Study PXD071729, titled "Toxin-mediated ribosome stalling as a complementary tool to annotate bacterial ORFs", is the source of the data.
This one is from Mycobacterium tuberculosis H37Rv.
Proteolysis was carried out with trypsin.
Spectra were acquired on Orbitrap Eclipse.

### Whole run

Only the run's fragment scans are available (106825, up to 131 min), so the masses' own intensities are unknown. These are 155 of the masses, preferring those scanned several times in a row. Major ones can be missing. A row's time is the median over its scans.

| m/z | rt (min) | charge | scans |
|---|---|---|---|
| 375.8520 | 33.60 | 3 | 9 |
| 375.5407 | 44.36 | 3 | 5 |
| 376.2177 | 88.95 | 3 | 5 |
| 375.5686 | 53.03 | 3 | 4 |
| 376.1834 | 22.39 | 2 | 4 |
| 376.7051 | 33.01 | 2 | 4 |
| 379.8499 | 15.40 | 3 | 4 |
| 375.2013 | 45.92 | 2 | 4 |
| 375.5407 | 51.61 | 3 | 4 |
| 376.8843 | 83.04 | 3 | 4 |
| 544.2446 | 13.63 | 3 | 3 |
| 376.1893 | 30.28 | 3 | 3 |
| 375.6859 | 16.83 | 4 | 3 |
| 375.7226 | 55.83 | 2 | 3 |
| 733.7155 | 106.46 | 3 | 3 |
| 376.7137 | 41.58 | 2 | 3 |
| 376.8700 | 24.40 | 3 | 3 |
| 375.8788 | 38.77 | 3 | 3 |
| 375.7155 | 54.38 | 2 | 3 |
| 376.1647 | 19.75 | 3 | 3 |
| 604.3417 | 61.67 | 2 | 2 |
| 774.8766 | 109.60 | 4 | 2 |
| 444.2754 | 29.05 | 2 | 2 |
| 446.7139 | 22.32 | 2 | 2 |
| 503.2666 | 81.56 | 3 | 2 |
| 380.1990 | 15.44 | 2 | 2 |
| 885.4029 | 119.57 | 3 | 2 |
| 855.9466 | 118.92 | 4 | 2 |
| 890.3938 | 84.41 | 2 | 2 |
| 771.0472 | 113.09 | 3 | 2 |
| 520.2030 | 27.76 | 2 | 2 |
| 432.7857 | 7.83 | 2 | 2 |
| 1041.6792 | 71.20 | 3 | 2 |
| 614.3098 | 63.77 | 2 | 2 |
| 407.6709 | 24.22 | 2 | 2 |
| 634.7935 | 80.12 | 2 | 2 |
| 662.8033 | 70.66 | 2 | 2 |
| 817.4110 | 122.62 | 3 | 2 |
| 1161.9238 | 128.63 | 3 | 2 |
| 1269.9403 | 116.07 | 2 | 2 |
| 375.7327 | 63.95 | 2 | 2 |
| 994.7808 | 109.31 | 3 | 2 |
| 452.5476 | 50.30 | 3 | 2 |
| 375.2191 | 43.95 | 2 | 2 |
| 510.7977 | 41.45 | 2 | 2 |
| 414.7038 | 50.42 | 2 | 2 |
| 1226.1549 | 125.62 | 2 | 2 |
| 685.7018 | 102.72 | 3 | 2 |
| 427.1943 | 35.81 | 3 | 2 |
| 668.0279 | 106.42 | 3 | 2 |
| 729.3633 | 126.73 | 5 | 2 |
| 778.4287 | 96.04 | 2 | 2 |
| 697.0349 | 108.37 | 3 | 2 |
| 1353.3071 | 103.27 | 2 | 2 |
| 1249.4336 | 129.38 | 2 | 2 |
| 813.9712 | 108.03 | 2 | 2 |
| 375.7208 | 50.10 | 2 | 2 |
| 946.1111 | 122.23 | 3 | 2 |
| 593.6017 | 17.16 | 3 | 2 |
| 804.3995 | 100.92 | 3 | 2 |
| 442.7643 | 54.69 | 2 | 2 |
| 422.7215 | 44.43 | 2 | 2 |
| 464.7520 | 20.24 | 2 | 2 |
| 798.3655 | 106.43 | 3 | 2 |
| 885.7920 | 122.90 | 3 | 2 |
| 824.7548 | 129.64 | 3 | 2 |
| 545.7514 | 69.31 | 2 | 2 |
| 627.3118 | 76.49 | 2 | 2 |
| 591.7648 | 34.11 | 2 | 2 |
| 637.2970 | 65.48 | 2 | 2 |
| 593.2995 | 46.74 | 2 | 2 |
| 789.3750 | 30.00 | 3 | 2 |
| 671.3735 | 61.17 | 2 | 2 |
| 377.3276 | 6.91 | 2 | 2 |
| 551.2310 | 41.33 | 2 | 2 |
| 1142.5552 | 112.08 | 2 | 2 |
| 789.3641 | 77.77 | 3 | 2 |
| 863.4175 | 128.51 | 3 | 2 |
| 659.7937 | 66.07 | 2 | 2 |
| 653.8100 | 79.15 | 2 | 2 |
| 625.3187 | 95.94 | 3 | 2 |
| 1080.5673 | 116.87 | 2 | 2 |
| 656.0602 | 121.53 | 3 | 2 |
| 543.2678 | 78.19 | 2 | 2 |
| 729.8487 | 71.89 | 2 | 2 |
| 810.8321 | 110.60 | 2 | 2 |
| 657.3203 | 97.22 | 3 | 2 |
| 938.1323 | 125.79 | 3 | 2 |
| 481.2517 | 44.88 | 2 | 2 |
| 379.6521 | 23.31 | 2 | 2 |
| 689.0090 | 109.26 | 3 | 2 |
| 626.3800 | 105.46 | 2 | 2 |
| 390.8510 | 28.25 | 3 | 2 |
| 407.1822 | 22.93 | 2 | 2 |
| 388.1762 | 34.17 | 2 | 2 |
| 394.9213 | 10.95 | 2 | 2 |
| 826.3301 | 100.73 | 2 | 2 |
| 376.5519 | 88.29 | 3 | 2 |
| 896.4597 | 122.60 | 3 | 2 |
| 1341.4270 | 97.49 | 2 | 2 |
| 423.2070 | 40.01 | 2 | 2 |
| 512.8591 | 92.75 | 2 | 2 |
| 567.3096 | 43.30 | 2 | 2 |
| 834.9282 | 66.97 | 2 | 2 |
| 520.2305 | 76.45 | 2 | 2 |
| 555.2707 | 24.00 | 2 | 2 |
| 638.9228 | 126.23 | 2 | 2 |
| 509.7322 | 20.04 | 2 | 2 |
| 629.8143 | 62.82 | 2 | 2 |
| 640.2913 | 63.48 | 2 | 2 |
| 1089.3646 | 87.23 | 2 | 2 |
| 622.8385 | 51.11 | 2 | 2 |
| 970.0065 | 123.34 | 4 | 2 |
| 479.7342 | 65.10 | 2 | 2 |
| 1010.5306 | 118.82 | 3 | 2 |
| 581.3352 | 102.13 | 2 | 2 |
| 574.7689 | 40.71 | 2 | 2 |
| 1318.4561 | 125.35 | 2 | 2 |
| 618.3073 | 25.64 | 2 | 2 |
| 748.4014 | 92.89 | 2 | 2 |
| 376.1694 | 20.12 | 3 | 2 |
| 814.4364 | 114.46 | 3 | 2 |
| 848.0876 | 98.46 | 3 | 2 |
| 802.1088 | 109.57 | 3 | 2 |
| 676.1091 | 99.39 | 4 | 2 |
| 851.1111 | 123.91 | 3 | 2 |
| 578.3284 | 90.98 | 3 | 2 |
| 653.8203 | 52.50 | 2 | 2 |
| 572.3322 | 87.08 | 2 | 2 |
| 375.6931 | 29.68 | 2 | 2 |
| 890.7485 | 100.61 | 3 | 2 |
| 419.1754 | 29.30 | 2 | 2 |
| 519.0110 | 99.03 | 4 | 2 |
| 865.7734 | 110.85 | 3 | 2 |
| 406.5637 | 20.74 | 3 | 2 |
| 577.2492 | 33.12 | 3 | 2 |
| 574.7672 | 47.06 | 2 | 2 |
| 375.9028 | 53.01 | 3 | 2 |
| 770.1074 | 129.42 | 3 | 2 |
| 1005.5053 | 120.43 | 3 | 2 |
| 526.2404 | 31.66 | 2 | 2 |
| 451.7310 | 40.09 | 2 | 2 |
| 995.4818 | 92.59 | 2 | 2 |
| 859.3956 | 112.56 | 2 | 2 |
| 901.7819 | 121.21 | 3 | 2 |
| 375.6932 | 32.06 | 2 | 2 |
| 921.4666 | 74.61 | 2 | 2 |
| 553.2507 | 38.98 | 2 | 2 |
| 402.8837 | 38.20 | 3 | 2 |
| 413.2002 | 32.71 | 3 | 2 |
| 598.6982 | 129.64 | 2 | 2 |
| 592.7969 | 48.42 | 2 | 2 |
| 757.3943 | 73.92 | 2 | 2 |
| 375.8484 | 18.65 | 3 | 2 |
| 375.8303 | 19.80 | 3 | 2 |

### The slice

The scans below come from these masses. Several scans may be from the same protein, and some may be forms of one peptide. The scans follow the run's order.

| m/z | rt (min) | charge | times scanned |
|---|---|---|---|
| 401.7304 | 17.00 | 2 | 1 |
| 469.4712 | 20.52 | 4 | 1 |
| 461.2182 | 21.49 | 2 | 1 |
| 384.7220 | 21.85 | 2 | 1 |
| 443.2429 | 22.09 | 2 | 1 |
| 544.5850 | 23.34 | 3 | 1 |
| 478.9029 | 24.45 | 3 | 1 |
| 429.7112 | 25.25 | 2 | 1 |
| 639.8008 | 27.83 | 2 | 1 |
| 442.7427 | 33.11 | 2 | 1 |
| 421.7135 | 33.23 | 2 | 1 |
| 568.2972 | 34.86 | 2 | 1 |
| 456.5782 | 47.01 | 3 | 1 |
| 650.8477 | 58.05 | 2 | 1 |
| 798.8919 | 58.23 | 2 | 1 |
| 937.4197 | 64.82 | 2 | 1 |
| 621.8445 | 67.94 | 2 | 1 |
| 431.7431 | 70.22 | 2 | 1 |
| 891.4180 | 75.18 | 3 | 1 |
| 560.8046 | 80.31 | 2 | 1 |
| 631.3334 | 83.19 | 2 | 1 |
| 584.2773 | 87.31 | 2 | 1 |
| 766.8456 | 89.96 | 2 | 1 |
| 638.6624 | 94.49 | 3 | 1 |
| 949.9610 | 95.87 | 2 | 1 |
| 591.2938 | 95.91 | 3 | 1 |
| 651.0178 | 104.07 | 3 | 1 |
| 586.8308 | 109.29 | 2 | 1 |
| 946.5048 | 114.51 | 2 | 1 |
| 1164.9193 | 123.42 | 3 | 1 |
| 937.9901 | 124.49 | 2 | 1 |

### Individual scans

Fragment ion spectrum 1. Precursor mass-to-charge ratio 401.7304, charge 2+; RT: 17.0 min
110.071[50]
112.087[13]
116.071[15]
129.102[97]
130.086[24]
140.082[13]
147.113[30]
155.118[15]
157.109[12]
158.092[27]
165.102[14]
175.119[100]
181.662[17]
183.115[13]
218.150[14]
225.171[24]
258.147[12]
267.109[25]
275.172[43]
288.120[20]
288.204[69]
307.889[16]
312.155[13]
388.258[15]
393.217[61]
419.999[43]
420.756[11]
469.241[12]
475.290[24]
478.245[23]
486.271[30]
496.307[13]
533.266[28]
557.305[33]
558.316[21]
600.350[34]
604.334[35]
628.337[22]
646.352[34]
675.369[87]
Peak assignments: 112.087 is imm R-NH3; 157.109 is y1-H2O; 158.092 is y1-NH3; 175.119 is y1; 288.120 is int SEA; 393.217 is p-NH3²⁺; 469.241 is b4-NH3; 486.271 is b4; 533.266 is y5; 557.305 is b5; 600.350 is a6; 628.337 is b6; 646.352 is y6
Call: RLSEAAR, 98%
From: DNA repair protein RadA (radA, P9WHJ9)

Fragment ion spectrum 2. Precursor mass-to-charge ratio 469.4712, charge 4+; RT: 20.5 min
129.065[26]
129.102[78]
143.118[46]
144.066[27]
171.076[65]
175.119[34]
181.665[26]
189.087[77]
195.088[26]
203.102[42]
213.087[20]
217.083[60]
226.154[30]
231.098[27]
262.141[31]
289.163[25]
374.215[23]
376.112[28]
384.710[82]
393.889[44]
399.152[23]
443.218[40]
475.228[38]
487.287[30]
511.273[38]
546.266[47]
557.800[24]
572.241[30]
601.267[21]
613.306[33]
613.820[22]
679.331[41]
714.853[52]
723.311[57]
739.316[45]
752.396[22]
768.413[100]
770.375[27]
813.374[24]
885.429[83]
Peak assignments: 189.087 is a2; 217.083 is b2; 262.141 is y2; 399.152 is int PGDE; 443.218 is y8²⁺; 487.287 is y4; 557.800 is y10²⁺; 613.306 is y11-NH3²⁺; 679.331 is y12²⁺; 714.853 is y13²⁺; 770.375 is y7-H2O; 885.429 is y8
Call: TDTEADQTKPGDEPKKD, 90%
From: Probable conserved transmembrane protein (Rv2536, P95017)

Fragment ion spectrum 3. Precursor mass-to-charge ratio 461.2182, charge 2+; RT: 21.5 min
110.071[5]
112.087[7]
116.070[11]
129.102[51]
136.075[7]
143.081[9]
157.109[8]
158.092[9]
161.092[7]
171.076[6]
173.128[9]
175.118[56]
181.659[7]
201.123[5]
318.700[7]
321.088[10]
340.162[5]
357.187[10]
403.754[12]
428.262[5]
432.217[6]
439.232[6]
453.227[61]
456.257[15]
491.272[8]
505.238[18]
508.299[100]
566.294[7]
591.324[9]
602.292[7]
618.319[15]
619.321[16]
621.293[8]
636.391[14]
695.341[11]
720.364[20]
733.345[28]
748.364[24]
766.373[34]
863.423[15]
Peak assignments: 112.087 is imm R-NH3; 157.109 is y1-H2O; 158.092 is y1-NH3; 161.092 is a2; 171.076 is b2-H2O; 175.118 is y1; 505.238 is y4; 618.319 is y5; 733.345 is y6
Call: STDIENSR, 98%
From: Signal transduction histidine-protein kinase/phosphatase MprB (mprB, P9WGL1)
Probably mixed in: RAEVYER (2+), giving 357.187 is b3; 456.257 is b4; 566.294 is y4; 619.321 is b5; 748.364 is b6; 766.373 is y6

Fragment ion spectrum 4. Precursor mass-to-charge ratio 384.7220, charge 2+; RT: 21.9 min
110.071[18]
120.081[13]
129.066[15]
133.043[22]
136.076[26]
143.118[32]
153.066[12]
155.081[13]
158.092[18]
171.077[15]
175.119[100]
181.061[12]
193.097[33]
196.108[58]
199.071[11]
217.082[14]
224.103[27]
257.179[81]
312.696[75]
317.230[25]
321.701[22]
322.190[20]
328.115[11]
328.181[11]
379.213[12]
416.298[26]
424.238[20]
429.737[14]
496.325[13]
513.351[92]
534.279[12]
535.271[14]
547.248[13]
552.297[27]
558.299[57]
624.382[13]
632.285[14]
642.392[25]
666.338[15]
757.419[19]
Peak assignments: 158.092 is y1-NH3; 175.119 is y1; 328.181 is y7²⁺; 558.299 is y6
Call: IPPAAGSR, 90%
From: Phenyloxazoline synthase MbtB (mbtB, P9WQ63)

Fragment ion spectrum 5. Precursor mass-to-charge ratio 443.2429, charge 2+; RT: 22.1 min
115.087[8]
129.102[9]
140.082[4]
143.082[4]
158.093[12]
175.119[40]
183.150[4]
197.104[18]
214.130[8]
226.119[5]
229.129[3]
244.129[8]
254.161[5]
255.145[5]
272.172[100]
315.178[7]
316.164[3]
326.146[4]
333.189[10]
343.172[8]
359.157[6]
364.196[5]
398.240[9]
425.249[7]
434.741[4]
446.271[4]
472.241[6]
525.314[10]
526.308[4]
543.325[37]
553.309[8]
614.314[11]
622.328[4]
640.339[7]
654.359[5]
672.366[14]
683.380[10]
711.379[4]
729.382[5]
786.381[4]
Peak assignments: 115.087 is a2; 143.082 is b2; 158.093 is y1-NH3; 175.119 is y1; 244.129 is int DK; 254.161 is y2-H2O; 255.145 is y2-NH3; 272.172 is y2; 359.157 is int DKD; 472.241 is int LDKD; 614.314 is b6
Call: AALDKDPR, 90%
From: Demethylmenaquinone methyltransferase (menG, P9WFR3)
Probably mixed in: GREPISAR (2+), giving 214.130 is b2; 333.189 is y3; 343.172 is b3; 446.271 is y4; 543.325 is y5; 553.309 is b5; 640.339 is b6; 672.366 is y6; 711.379 is b7

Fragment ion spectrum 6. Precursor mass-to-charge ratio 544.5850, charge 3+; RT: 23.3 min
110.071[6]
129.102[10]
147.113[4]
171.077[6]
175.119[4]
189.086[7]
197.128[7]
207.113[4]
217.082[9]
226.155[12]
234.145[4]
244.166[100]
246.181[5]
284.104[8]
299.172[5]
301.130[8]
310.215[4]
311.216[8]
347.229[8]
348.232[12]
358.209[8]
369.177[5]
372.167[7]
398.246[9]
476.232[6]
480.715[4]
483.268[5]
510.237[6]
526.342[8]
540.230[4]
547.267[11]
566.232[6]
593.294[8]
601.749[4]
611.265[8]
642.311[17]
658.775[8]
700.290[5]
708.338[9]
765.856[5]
Compared with scan 2, this peptide measures about 243.12 Da lighter. Recurring here: scan 2's b2. Moved by the same mass, divided by the ion's charge: that scan's y4 to 244.166 (y2 here), y8 to 642.311 (y6 here), y13²⁺ to 593.294 (y11²⁺ here).
Peak assignments: 129.102 is y1-H2O; 147.113 is y1; 189.086 is a2; 217.082 is b2; 226.155 is y2-H2O; 244.166 is y2; 358.209 is int QTK; 593.294 is y11²⁺; 642.311 is y6; 708.338 is y13²⁺; 765.856 is y14²⁺
Call: TDTEADQTKPGDEPK, 90%
From: Probable conserved transmembrane protein (Rv2536, P95017)

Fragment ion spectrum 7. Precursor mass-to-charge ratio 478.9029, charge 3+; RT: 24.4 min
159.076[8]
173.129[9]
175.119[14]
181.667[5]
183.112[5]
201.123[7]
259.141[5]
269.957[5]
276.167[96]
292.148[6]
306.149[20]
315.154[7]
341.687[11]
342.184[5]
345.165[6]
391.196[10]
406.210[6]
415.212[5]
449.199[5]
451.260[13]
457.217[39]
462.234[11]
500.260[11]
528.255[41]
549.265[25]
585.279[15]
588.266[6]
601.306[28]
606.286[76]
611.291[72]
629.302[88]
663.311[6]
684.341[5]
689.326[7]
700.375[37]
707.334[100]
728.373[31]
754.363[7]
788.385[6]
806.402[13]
Peak assignments: 159.076 is int TG; 173.129 is int TV-CO; 175.119 is y1; 183.112 is int TV-H2O; 201.123 is int TV; 259.141 is y2-NH3; 276.167 is y2; 306.149 is b7-H2O²⁺; 315.154 is b7²⁺; 345.165 is y7-H2O²⁺; 391.196 is y3; 406.210 is b9-H2O²⁺; 415.212 is b9²⁺; 457.217 is b5; 462.234 is y4; 500.260 is a6; 528.255 is b6; 549.265 is y5; 601.306 is a7; 606.286 is y6; 611.291 is y13²⁺; 629.302 is b7; 689.326 is y7-H2O; 700.375 is a8; 707.334 is y7; 728.373 is b8; 788.385 is y8-H2O; 806.402 is y8
Call: RGGGEATVTGSADTR, 99%
From: Uncharacterized protein Rv2715 (Rv2715, P9WNH3)

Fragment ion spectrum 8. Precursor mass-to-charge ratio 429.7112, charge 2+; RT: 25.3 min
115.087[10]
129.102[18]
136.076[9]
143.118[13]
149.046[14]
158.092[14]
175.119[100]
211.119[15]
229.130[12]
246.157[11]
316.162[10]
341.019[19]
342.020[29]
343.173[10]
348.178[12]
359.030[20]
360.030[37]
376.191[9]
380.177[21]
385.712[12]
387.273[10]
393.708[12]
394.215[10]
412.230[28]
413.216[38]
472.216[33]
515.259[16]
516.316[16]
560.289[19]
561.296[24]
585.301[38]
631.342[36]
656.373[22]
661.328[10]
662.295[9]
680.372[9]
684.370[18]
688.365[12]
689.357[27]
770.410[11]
Peak assignments: 158.092 is y1-NH3; 175.119 is y1; 343.173 is y3-H2O; 348.178 is y7-CH4SO²⁺; 380.177 is y7²⁺; 515.259 is y5; 662.295 is y6
Call: VPM[+15.9949]GPADR, 99%
From: Lon N-terminal domain-containing protein (Rv0434, P96280)
Probably mixed in: ARDELVR (2+), giving 387.273 is y3; 472.216 is b4; 516.316 is y4; 585.301 is b5; 631.342 is y5; 684.370 is b6

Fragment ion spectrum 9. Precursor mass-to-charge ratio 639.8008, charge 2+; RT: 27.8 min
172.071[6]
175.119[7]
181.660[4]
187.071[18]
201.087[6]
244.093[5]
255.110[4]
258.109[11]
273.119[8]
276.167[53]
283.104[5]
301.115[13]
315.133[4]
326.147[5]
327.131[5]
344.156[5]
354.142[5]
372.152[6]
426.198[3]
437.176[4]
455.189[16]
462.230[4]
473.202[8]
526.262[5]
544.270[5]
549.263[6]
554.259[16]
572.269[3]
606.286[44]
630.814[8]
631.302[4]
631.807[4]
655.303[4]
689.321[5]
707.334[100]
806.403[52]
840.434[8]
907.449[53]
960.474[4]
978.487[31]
Compared with scan 7, this peptide measures about 156.10 Da lighter. Recurring here: that scan's y1, y2, y4, y5, y6, y7 and y8. Moved by the same mass: scan 7's b5 to 301.115 (b4 here), b6 to 372.152 (b5 here), b7 to 473.202 (b6 here), b8 to 572.269 (b7 here).
Peak assignments: 172.071 is b3; 175.119 is y1; 187.071 is int GE; 201.087 is int EA; 244.093 is int GGE; 258.109 is int GEA; 273.119 is a4; 276.167 is y2; 283.104 is b4-H2O; 301.115 is b4; 315.133 is int GGEA; 344.156 is a5; 354.142 is b5-H2O; 372.152 is b5; 455.189 is b6-H2O; 462.230 is y4; 473.202 is b6; 544.270 is a7; 549.263 is y5; 572.269 is b7; 606.286 is y6; 655.303 is b8-H2O; 689.321 is y7-H2O; 707.334 is y7; 806.403 is y8; 907.449 is y9; 960.474 is y10-H2O; 978.487 is y10
Call: GGGEATVTGSADTR, 99%
From: Uncharacterized protein Rv2715 (Rv2715, P9WNH3)

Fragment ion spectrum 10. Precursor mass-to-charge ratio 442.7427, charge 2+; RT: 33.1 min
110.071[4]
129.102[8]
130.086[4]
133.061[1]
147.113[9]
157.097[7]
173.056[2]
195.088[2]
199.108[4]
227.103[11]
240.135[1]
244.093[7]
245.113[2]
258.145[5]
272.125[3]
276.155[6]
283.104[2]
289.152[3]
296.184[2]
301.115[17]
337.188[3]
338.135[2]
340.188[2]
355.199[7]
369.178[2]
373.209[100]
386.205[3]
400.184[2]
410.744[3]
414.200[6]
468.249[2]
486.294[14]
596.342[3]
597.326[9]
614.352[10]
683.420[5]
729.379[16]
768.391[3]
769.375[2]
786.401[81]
Peak assignments: 110.071 is imm H; 195.088 is b2; 337.188 is y6-NH3²⁺; 410.744 is p-CH4SO²⁺; 683.420 is y7-CH4SO
Call: HGVVGLM[+15.9949]R, 60% / anything else, 40%
From: Uncharacterized oxidoreductase Rv2750 (Rv2750, P9WGS5), if the peptide is right
Probably mixed in: VGDQLPEK (2+), giving 147.113 is y1; 157.097 is b2; 272.125 is b3; 276.155 is y2; 373.209 is y3; 400.184 is b4; 486.294 is y4; 614.352 is y5; 729.379 is y6; 786.401 is y7

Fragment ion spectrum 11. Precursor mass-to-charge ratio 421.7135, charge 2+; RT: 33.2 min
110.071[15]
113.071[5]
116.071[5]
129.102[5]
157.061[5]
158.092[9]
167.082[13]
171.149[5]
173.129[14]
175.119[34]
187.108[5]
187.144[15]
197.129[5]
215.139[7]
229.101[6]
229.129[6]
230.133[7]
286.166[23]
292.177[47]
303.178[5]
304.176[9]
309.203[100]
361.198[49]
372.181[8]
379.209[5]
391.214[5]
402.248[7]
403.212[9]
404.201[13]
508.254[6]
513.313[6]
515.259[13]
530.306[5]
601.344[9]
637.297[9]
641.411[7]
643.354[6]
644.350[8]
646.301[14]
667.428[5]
Relative to scan 8, the neutral mass is about 16.00 Da lighter. The peaks in common include that scan's y1 and y5. Moved by the same mass, divided by the ion's charge: that scan's y6 to 646.301, y7²⁺ to 372.181.
Peak assignments: 158.092 is y1-NH3; 175.119 is y1; 197.129 is b2; 372.181 is y7²⁺; 515.259 is y5; 646.301 is y6
Call: VPMGPADR, 98%
From: Lon N-terminal domain-containing protein (Rv0434, P96280)

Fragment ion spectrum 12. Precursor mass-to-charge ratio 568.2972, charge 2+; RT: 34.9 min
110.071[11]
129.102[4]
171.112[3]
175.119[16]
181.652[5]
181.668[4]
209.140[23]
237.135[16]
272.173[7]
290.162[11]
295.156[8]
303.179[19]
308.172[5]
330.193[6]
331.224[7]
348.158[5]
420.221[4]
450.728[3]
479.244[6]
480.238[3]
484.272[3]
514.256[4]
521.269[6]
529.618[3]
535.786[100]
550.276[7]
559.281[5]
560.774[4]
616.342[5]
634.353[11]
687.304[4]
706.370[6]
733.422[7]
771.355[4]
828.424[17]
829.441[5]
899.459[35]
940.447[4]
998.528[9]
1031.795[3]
Peak assignments: 110.071 is imm H; 171.112 is int VA; 175.119 is y1; 209.140 is a2; 237.135 is b2; 290.162 is b3-H2O; 303.179 is y2; 308.172 is b3; 616.342 is y5; 828.424 is y7; 899.459 is y8; 998.528 is y9
Call: HVAPDVVDQR, 99%
From: Phenyloxazoline synthase MbtB (mbtB, P9WQ63)

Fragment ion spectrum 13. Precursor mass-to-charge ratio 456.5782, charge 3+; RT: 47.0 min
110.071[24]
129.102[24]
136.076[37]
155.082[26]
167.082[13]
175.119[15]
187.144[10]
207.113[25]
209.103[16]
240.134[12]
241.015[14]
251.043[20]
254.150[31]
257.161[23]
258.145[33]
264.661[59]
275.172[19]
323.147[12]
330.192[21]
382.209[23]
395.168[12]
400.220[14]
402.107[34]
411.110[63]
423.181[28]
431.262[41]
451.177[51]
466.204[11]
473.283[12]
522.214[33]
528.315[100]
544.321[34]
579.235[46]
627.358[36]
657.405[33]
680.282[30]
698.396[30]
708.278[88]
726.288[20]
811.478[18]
Peak assignments: 110.071 is imm H; 136.076 is imm Y; 175.119 is y1; 207.113 is a2; 627.358 is y5; 698.396 is y6; 811.478 is y7
Call: AYANHLAPQNIR, 90%
From: Uncharacterized oxidoreductase Rv2750 (Rv2750, P9WGS5)

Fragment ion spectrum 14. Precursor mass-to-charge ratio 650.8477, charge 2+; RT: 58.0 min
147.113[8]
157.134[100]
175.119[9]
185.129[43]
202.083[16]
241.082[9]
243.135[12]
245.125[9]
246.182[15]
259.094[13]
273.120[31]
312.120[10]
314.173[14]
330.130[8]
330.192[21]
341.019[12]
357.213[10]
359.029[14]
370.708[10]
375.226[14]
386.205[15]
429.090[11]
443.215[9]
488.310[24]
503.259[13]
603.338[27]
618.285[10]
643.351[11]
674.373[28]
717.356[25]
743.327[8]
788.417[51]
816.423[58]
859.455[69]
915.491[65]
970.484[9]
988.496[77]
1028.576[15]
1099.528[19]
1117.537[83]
Peak assignments: 175.119 is y1; 202.083 is b3; 245.125 is a4; 273.120 is b4; 314.173 is int VVD; 386.205 is b5; 443.215 is int VVDE; 503.259 is y4; 618.285 is y5; 717.356 is y6; 816.423 is y7; 915.491 is y8; 1028.576 is y9
Call: SGGAIVVVDEAQR, 99%
From: Phenyloxazoline synthase MbtB (mbtB, P9WQ63)

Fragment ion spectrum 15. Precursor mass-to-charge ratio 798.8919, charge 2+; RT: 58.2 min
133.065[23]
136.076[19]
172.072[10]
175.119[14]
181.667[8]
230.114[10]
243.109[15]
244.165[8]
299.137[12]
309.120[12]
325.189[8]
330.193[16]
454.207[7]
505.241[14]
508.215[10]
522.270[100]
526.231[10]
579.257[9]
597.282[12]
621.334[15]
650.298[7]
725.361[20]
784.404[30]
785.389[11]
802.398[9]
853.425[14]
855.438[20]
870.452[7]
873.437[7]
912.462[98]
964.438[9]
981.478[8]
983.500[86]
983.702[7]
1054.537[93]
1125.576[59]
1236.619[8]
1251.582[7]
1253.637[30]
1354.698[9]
Peak assignments: 136.076 is imm Y; 172.072 is b2; 175.119 is y1; 230.114 is int TQ; 243.109 is b3; 454.207 is b5-H2O; 505.241 is y4-NH3; 522.270 is y4; 526.231 is b6-NH3; 621.334 is y5; 784.404 is y6; 855.438 is y7; 912.462 is y8; 983.500 is y9; 1054.537 is y10; 1125.576 is y11; 1236.619 is y12-NH3; 1253.637 is y12; 1354.698 is y13
Call: GNATQAAAGAYVPYSR, 99%
From: Cytidine deaminase (cdd, P9WPH3)

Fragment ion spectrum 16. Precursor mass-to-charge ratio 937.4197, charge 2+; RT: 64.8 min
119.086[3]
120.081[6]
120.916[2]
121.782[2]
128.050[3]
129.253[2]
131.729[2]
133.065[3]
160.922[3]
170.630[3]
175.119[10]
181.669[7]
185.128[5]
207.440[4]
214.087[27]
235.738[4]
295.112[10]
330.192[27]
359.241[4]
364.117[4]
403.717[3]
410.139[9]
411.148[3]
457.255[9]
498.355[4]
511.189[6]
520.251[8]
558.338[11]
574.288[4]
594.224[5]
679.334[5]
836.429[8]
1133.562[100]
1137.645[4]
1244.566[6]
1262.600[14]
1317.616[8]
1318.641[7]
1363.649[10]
Peak assignments: 120.081 is imm F; 175.119 is y1; 185.128 is int AL; 295.112 is b2; 359.241 is y3; 364.117 is int M[+15.9949]DT; 410.139 is b3; 511.189 is b4; 558.338 is y5; 594.224 is b5-H2O; 836.429 is y7; 1133.562 is y10; 1262.600 is y11; 1363.649 is y12
Call: FM[+15.9949]DTTEPAEYDQAALR, 99%
From: Uncharacterized protein Rv2715 (Rv2715, P9WNH3)

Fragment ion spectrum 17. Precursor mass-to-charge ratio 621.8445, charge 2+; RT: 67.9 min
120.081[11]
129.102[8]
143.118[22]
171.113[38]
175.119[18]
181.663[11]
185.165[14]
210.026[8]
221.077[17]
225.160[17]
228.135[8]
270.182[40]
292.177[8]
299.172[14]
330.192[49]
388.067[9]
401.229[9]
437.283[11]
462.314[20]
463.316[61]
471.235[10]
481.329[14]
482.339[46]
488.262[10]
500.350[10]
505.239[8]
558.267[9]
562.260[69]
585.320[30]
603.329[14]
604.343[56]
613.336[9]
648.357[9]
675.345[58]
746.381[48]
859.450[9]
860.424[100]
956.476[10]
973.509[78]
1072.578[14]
Peak assignments: 143.118 is a2; 171.113 is b2; 175.119 is y1; 228.135 is int LN; 270.182 is b3; 299.172 is int LNA; 505.239 is y4; 562.260 is y5; 613.336 is p-NH3²⁺; 675.345 is y6; 746.381 is y7; 860.424 is y8; 956.476 is y9-NH3; 973.509 is y9; 1072.578 is y10
Call: VAVLNAIGSNER, 99%
From: Uncharacterized protein Rv2715 (Rv2715, P9WNH3)

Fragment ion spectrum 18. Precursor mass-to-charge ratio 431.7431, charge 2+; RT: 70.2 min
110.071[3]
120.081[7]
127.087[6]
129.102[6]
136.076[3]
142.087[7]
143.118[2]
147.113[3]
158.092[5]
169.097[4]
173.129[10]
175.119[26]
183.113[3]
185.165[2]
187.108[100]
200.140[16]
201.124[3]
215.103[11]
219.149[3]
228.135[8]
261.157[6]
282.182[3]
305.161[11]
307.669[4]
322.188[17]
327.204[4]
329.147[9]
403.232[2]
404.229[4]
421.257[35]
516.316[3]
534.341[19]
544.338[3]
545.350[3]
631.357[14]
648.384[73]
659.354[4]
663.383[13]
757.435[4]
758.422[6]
Peak assignments: 120.081 is imm F; 158.092 is y1-NH3; 175.119 is y1; 187.108 is a2; 200.140 is int NI-CO; 215.103 is b2; 228.135 is int NI; 305.161 is y2-NH3; 322.188 is y2; 327.204 is int VNI; 329.147 is b3; 404.229 is y3-NH3; 421.257 is y3; 534.341 is y4; 631.357 is y5-NH3; 648.384 is y5
Call: DVNIVFR, 99%
From: Uncharacterized protein Rv2715 (Rv2715, P9WNH3)

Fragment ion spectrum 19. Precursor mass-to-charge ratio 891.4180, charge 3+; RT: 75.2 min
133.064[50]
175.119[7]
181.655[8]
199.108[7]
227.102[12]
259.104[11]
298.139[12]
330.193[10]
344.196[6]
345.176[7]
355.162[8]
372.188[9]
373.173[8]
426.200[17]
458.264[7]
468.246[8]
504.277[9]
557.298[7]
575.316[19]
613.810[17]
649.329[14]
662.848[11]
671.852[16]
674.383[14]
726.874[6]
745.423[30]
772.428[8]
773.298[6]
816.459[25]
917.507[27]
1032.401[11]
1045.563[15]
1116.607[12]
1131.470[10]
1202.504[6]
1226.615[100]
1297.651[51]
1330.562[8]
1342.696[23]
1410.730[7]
Peak assignments: 175.119 is y1; 199.108 is int PT; 227.102 is int PE; 298.139 is int PEA; 355.162 is int QPE; 372.188 is int AQTA; 426.200 is int AQPE; 504.277 is y4; 557.298 is y5-H2O; 575.316 is y5; 662.848 is y13-H2O²⁺; 671.852 is y13²⁺; 674.383 is y6; 726.874 is y14-H2O²⁺; 745.423 is y7; 773.298 is b8; 816.459 is y8; 917.507 is y9; 1032.401 is b10; 1045.563 is y10; 1116.607 is y11; 1131.470 is b11; 1202.504 is b12; 1330.562 is b13; 1342.696 is y13
Call: ADDSPTGEMQVAQPEAQTAAVATVER, 99%
From: Probable conserved transmembrane protein (Rv2536, P95017)

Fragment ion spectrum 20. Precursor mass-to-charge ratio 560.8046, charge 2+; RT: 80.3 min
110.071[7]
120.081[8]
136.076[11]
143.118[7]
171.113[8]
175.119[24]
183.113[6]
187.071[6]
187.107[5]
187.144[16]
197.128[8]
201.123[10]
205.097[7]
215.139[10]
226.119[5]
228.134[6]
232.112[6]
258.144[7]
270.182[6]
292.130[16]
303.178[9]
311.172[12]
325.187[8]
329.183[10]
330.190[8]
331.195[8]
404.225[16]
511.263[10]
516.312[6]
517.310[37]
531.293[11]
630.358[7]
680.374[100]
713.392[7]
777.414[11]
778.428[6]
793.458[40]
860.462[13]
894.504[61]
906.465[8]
Peak assignments: 136.076 is imm Y; 175.119 is y1; 187.071 is b2
Call: EGLYAVVVDR, 55% / anything else, 45%
From: TetR family transcriptional regulator (icaR, A0A0T9CT32), if the peptide is right
Probably mixed in: AGVTLYLTGAR (2+), giving 228.134 is b3; 303.178 is y3; 329.183 is b4; 404.225 is y4; 517.310 is y5; 680.374 is y6; 793.458 is y7; 894.504 is y8

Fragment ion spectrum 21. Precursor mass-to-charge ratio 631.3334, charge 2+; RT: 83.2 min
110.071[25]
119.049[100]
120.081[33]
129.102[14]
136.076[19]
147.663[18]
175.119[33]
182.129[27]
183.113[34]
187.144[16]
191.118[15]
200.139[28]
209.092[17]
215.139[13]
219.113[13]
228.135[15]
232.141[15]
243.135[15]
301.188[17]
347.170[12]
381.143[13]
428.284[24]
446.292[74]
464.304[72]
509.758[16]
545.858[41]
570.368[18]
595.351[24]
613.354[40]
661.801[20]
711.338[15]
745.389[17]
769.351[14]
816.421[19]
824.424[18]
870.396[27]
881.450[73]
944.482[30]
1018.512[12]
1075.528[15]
Peak assignments: 120.081 is imm F; 175.119 is y1; 191.118 is a2; 219.113 is b2; 232.141 is y2; 347.170 is y3; 745.389 is y7; 816.421 is y8; 944.482 is y10
Call: FAVGAAALVDDGR, 99%
From: Cytidine deaminase (cdd, P9WPH3)
Probably mixed in: QVLEVSC[+57.0215]GHGGGASYLTR (3+), giving 228.135 is b2; 824.424 is y8; 881.450 is y9; 1018.512 is y10; 1075.528 is y11

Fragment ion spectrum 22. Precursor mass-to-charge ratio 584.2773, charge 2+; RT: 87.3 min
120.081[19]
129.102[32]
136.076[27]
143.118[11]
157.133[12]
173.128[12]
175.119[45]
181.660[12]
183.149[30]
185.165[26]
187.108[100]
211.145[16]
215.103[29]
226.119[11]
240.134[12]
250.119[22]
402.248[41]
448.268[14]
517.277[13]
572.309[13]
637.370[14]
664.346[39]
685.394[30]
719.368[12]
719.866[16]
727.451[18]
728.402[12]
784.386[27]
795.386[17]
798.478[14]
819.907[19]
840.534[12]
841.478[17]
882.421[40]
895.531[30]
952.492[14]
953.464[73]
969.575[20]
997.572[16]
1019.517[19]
Peak assignments: 120.081 is imm F; 175.119 is y1; 187.108 is a2; 215.103 is b2; 402.248 is y4; 517.277 is y5; 664.346 is y6; 795.386 is y7; 882.421 is y8; 953.464 is y9
Call: DVASMFDGVAR, 99%
From: Demethylmenaquinone methyltransferase (menG, P9WFR3)
Probably mixed in: TGIPLLVDNPK (2+), giving 572.309 is y5; 685.394 is y6; 798.478 is y7; 895.531 is y8

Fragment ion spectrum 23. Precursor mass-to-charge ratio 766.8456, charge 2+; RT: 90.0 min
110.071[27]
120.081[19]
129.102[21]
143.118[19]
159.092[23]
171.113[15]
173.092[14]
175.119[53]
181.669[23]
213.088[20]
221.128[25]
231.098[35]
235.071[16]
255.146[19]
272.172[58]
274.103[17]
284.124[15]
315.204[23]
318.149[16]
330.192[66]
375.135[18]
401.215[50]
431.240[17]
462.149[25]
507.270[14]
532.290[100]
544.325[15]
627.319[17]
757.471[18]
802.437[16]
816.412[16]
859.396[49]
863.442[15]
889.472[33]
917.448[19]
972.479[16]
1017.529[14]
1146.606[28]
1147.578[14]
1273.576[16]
Peak assignments: 159.092 is imm W; 175.119 is y1; 255.146 is y2-NH3; 272.172 is y2; 375.135 is b3; 532.290 is y4; 859.396 is y7; 972.479 is y8; 1273.576 is y10
Call: VC[+57.0215]DWLPDDPYPR, 99%
From: Lon N-terminal domain-containing protein (Rv0434, P96280)

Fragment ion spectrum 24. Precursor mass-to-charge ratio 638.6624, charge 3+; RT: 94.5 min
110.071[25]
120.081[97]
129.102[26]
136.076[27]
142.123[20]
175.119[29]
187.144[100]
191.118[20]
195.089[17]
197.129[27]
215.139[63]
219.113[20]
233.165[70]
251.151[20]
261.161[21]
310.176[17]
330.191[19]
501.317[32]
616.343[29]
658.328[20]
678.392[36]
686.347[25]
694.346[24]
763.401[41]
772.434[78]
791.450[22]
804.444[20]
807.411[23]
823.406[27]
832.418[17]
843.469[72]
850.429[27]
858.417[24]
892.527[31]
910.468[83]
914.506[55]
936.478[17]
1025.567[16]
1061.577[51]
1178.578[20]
Peak assignments: 110.071 is imm H; 129.102 is y1-H2O; 187.144 is a2; 197.129 is b2-H2O; 215.139 is b2; 658.328 is y11²⁺; 807.411 is y7; 850.429 is y15²⁺; 1178.578 is y10
Call: LTAAIEHELEITESTEK, 90%
From: Iron-sulfur cluster assembly SufBD family protein Rv1462 (Rv1462, P9WFP5) (or a close relative)
Probably mixed in: TLFAAGVDAAALR (2+), giving 175.119 is y1; 501.317 is y5; 616.343 is y6; 772.434 is y8; 843.469 is y9; 914.506 is y10; 1061.577 is y11

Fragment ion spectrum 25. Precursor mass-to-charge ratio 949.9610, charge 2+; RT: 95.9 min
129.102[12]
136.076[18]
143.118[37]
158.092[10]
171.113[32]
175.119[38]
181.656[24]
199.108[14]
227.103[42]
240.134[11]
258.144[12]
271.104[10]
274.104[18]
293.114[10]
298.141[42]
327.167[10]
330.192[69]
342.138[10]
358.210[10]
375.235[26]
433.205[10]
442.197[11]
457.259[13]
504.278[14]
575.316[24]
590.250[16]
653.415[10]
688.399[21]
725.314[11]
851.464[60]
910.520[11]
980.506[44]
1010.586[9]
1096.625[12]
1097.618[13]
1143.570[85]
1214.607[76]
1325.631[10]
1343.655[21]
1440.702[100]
Peak assignments: 136.076 is imm Y; 143.118 is a2; 158.092 is y1-NH3; 171.113 is b2; 175.119 is y1; 199.108 is int PE-CO; 227.103 is int PE; 240.134 is b3-H2O; 258.144 is b3; 293.114 is int YE; 298.141 is int PEA; 327.167 is b4-H2O; 358.210 is y3-NH3; 375.235 is y3; 442.197 is b5-NH3; 504.278 is y4; 575.316 is y5; 590.250 is int PEAYE; 688.399 is y6; 851.464 is y7; 980.506 is y8; 1143.570 is y9; 1214.607 is y10; 1325.631 is y11-H2O; 1343.655 is y11; 1440.702 is y12
Call: AVSSNPEAYEYLAESIR, 99%
From: Demethylmenaquinone methyltransferase (menG, P9WFR3)

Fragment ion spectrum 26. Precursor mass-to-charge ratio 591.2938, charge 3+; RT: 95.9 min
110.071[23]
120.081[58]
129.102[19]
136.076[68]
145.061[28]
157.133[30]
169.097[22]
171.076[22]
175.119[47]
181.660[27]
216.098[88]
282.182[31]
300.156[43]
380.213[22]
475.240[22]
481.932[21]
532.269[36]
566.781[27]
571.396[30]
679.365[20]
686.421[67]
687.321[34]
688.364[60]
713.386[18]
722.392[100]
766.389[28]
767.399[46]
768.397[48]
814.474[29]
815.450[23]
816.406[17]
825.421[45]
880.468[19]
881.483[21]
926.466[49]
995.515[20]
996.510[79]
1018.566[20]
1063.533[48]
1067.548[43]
Peak assignments: nothing assigned
Call: unidentified
Some peaks fit a peptide that may have been co-isolated: SGALPALVHTHPSETVR (3+), giving 145.061 is b2; 175.119 is y1; 216.098 is b3; 688.364 is y6; 825.421 is y7; 926.466 is y8; 1063.533 is y9

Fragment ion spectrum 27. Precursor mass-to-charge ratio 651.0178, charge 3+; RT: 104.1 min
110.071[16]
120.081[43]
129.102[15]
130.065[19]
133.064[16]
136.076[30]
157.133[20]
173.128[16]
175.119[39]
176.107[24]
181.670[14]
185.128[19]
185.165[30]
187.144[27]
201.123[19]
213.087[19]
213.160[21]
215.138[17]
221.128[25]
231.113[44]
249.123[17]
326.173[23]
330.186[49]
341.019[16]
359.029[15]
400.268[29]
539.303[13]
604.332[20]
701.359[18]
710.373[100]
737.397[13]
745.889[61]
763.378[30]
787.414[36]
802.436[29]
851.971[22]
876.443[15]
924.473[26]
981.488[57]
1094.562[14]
Peak assignments: 110.071 is imm H; 120.081 is imm F; 157.133 is int IA-CO; 173.128 is int TV-CO; 175.119 is y1; 185.128 is int IA; 185.165 is int VI-CO; 201.123 is int TV; 213.087 is int PD; 213.160 is int VI; 221.128 is a2; 231.113 is b2-H2O; 249.123 is b2; 326.173 is int PDL; 330.186 is b3-H2O; 400.268 is y3; 604.332 is y11²⁺; 701.359 is y13-H2O²⁺; 710.373 is y13²⁺; 745.889 is y14²⁺; 787.414 is y7; 802.436 is y15²⁺; 851.971 is y16²⁺; 924.473 is y8; 981.488 is y9; 1094.562 is y10
Call: FTVIAPDLLGHGQSDKPR, 99%
From: Uncharacterized protein Rv2715 (Rv2715, P9WNH3)

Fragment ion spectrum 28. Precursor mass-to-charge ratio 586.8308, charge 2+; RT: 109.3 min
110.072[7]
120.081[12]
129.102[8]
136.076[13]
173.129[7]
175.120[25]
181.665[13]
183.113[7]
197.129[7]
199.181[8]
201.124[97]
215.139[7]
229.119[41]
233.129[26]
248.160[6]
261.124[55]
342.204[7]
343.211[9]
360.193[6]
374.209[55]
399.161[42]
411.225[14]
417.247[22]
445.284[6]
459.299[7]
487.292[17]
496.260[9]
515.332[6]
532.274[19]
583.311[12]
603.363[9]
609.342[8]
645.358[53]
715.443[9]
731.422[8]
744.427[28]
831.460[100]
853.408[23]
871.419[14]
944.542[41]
Peak assignments: 175.120 is y1; 201.124 is a2; 229.119 is b2; 342.204 is b3; 411.225 is b4-H2O; 417.247 is y3; 532.274 is y4; 645.358 is y5; 744.427 is y6; 831.460 is y7; 944.542 is y8
Call: DLLSVLDIER, 99%
From: Uncharacterized protein Rv2715 (Rv2715, P9WNH3)

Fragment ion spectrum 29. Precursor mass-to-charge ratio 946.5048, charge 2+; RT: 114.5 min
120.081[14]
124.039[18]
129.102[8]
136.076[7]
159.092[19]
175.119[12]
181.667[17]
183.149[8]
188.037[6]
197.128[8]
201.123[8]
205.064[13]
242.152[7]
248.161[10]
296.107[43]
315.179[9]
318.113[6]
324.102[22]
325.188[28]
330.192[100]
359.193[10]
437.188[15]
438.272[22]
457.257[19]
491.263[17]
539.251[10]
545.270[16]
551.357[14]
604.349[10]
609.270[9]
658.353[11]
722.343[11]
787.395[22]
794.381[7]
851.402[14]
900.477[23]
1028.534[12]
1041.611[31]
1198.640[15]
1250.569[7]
Peak assignments: 129.102 is y1-H2O; 136.076 is imm Y; 159.092 is imm W; 248.161 is y2; 296.107 is a2; 324.102 is b2; 325.188 is int PVQ; 437.188 is b3; 438.272 is int IPVQ; 491.263 is y4; 551.357 is int PVQII; 604.349 is y5; 851.402 is b7; 1041.611 is y9
Call: C[+57.0215]YLTEAIPVQIIWGTK, 90%
From: Uncharacterized protein Rv2715 (Rv2715, P9WNH3)

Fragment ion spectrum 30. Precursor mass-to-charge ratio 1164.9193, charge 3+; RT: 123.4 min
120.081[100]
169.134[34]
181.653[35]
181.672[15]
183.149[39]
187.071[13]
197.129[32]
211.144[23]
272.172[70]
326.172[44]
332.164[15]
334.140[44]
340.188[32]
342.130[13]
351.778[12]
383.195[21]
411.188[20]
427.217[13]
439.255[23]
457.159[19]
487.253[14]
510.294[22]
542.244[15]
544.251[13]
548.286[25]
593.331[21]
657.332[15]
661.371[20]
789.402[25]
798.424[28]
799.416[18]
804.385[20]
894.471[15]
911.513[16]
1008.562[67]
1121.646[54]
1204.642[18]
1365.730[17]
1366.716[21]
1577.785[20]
Peak assignments: 120.081 is imm F; 169.134 is int PV-CO; 183.149 is int PL-CO; 187.071 is b2; 197.129 is int PV; 211.144 is int PL; 272.172 is y2; 326.172 is int PVE; 332.164 is int LAM[+15.9949]; 334.140 is b3; 340.188 is int PLE; 342.130 is int PDE; 427.217 is int PLES; 439.255 is int PVEL; 457.159 is int PDED; 487.253 is int FPLE; 510.294 is int PVELA; 548.286 is y4; 657.332 is int PVELAM[+15.9949]; 661.371 is y5; 789.402 is y13²⁺; 798.424 is y6; 894.471 is y15²⁺; 911.513 is y7; 1008.562 is y8; 1121.646 is y9; 1365.730 is y11; 1577.785 is y13
Call: ADFAPVELAM[+15.9949]FPLESAPLPDEDLPLHIFEPR, 90%
From: Lon N-terminal domain-containing protein (Rv0434, P96280)

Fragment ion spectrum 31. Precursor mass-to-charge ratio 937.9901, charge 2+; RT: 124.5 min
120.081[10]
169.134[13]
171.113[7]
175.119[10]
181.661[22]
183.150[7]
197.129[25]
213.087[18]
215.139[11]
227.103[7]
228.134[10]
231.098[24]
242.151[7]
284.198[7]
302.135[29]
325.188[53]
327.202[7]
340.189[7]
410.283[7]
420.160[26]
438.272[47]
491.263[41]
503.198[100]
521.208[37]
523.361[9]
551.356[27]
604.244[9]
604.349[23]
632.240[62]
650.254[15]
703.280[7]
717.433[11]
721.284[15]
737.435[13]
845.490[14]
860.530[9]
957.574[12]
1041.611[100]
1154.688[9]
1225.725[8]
Relative to scan 29, the neutral mass is about 17.03 Da lighter. Recurring here: scan 29's y4, y5 and y9. Shifted by that mass: that scan's b3 to 420.160.
Peak assignments: 169.134 is int PV-CO; 197.129 is int PV; 213.087 is int TE-H2O; 215.139 is int LT; 228.134 is int VQ; 231.098 is int TE; 242.151 is int QI; 302.135 is int TEA; 325.188 is int PVQ; 420.160 is b3; 438.272 is int IPVQ; 491.263 is y4; 503.198 is b4-H2O; 521.208 is b4; 551.356 is int PVQII; 604.349 is y5; 632.240 is b5-H2O; 650.254 is b5; 703.280 is b6-H2O; 717.433 is y6; 721.284 is b6; 737.435 is int PVQIIW; 845.490 is y7; 1041.611 is y9; 1154.688 is y10; 1225.725 is y11
Call: C[+39.9949]YLTEAIPVQIIWGTK, 70% / anything else, 30%
From: Uncharacterized protein Rv2715 (Rv2715, P9WNH3), if the peptide is right

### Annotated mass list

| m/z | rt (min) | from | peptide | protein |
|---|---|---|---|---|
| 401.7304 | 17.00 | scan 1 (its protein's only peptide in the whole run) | RLSEAAR | radA (rests on one peptide) |
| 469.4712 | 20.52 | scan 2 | TDTEADQTKPGDEPKKD | Probable conserved transmembrane protein (P95017) |
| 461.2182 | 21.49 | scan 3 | STDIENSR | mprB |
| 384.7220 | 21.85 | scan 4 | IPPAAGSR | mbtB |
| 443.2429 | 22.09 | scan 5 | AALDKDPR | menG |
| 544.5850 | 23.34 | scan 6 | TDTEADQTKPGDEPK | Probable conserved transmembrane protein (P95017) |
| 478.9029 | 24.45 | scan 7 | RGGGEATVTGSADTR | Rv2715 |
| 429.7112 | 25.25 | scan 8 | VPM[+15.9949]GPADR | Lon N-terminal domain-containing protein (P96280) |
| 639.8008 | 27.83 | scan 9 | GGGEATVTGSADTR | Rv2715 |
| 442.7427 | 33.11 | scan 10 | HGVVGLM[+15.9949]R (uncertain) | Rv2750, if the peptide is right |
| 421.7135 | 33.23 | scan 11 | VPMGPADR | Lon N-terminal domain-containing protein (P96280) |
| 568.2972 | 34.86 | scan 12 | HVAPDVVDQR | mbtB |
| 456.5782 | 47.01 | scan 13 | AYANHLAPQNIR | Rv2750 |
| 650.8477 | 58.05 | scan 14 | SGGAIVVVDEAQR | mbtB |
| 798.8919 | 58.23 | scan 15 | GNATQAAAGAYVPYSR | cdd |
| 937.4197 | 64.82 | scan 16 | FM[+15.9949]DTTEPAEYDQAALR | Rv2715 |
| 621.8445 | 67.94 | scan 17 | VAVLNAIGSNER | Rv2715 |
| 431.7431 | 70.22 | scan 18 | DVNIVFR | Rv2715 |
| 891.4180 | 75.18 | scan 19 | ADDSPTGEMQVAQPEAQTAAVATVER | Probable conserved transmembrane protein (P95017) |
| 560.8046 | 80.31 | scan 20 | EGLYAVVVDR (uncertain) | icaR, if the peptide is right |
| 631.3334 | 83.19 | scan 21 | FAVGAAALVDDGR | cdd |
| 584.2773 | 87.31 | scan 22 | DVASMFDGVAR | menG |
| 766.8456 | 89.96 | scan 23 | VC[+57.0215]DWLPDDPYPR | Lon N-terminal domain-containing protein (P96280) |
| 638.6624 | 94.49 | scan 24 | LTAAIEHELEITESTEK | Rv1462 (or a close relative) |
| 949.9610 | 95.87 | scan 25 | AVSSNPEAYEYLAESIR | menG |
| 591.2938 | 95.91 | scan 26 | no label | - |
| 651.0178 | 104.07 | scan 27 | FTVIAPDLLGHGQSDKPR | Rv2715 |
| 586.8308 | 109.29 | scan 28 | DLLSVLDIER | Rv2715 |
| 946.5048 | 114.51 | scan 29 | C[+57.0215]YLTEAIPVQIIWGTK | Rv2715 |
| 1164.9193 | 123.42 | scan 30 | ADFAPVELAM[+15.9949]FPLESAPLPDEDLPLHIFEPR | Lon N-terminal domain-containing protein (P96280) |
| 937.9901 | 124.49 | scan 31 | C[+39.9949]YLTEAIPVQIIWGTK (uncertain) | Rv2715, if the peptide is right |

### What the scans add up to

- Scans 2, 6 and 19: 3 peptides of Probable conserved transmembrane protein (Rv2536, P95017). These scans cover residues 168-193 and 214-230 of its 230 residues.
- Scans 4, 12 and 14: 3 peptides of Phenyloxazoline synthase MbtB (mbtB, P9WQ63). These scans cover residues 166-173, 184-193 and 755-767 of its 1414 residues.
- Scans 5, 22 and 25: 3 peptides of Demethylmenaquinone methyltransferase (menG, P9WFR3). These scans cover residues 4-22 and 174-190 of its 234 residues.
- Scans 7, 9, 16, 17, 18, 27, 28 and 29: 8 peptides of Uncharacterized protein Rv2715 (Rv2715, P9WNH3). These scans cover residues 64-81, 95-104, 142-148, 231-246, 292-307 and 312-338 of its 341 residues. Scan 31 may belong here too.
- Scans 8, 11, 23 and 30: 3 peptides of Lon N-terminal domain-containing protein (Rv0434, P96280). These scans cover residues 2-32, 97-108 and 177-184 of its 217 residues.
- Scans 15 and 21: 2 peptides of Cytidine deaminase (cdd, P9WPH3). These scans cover residues 11-39 of its 133 residues.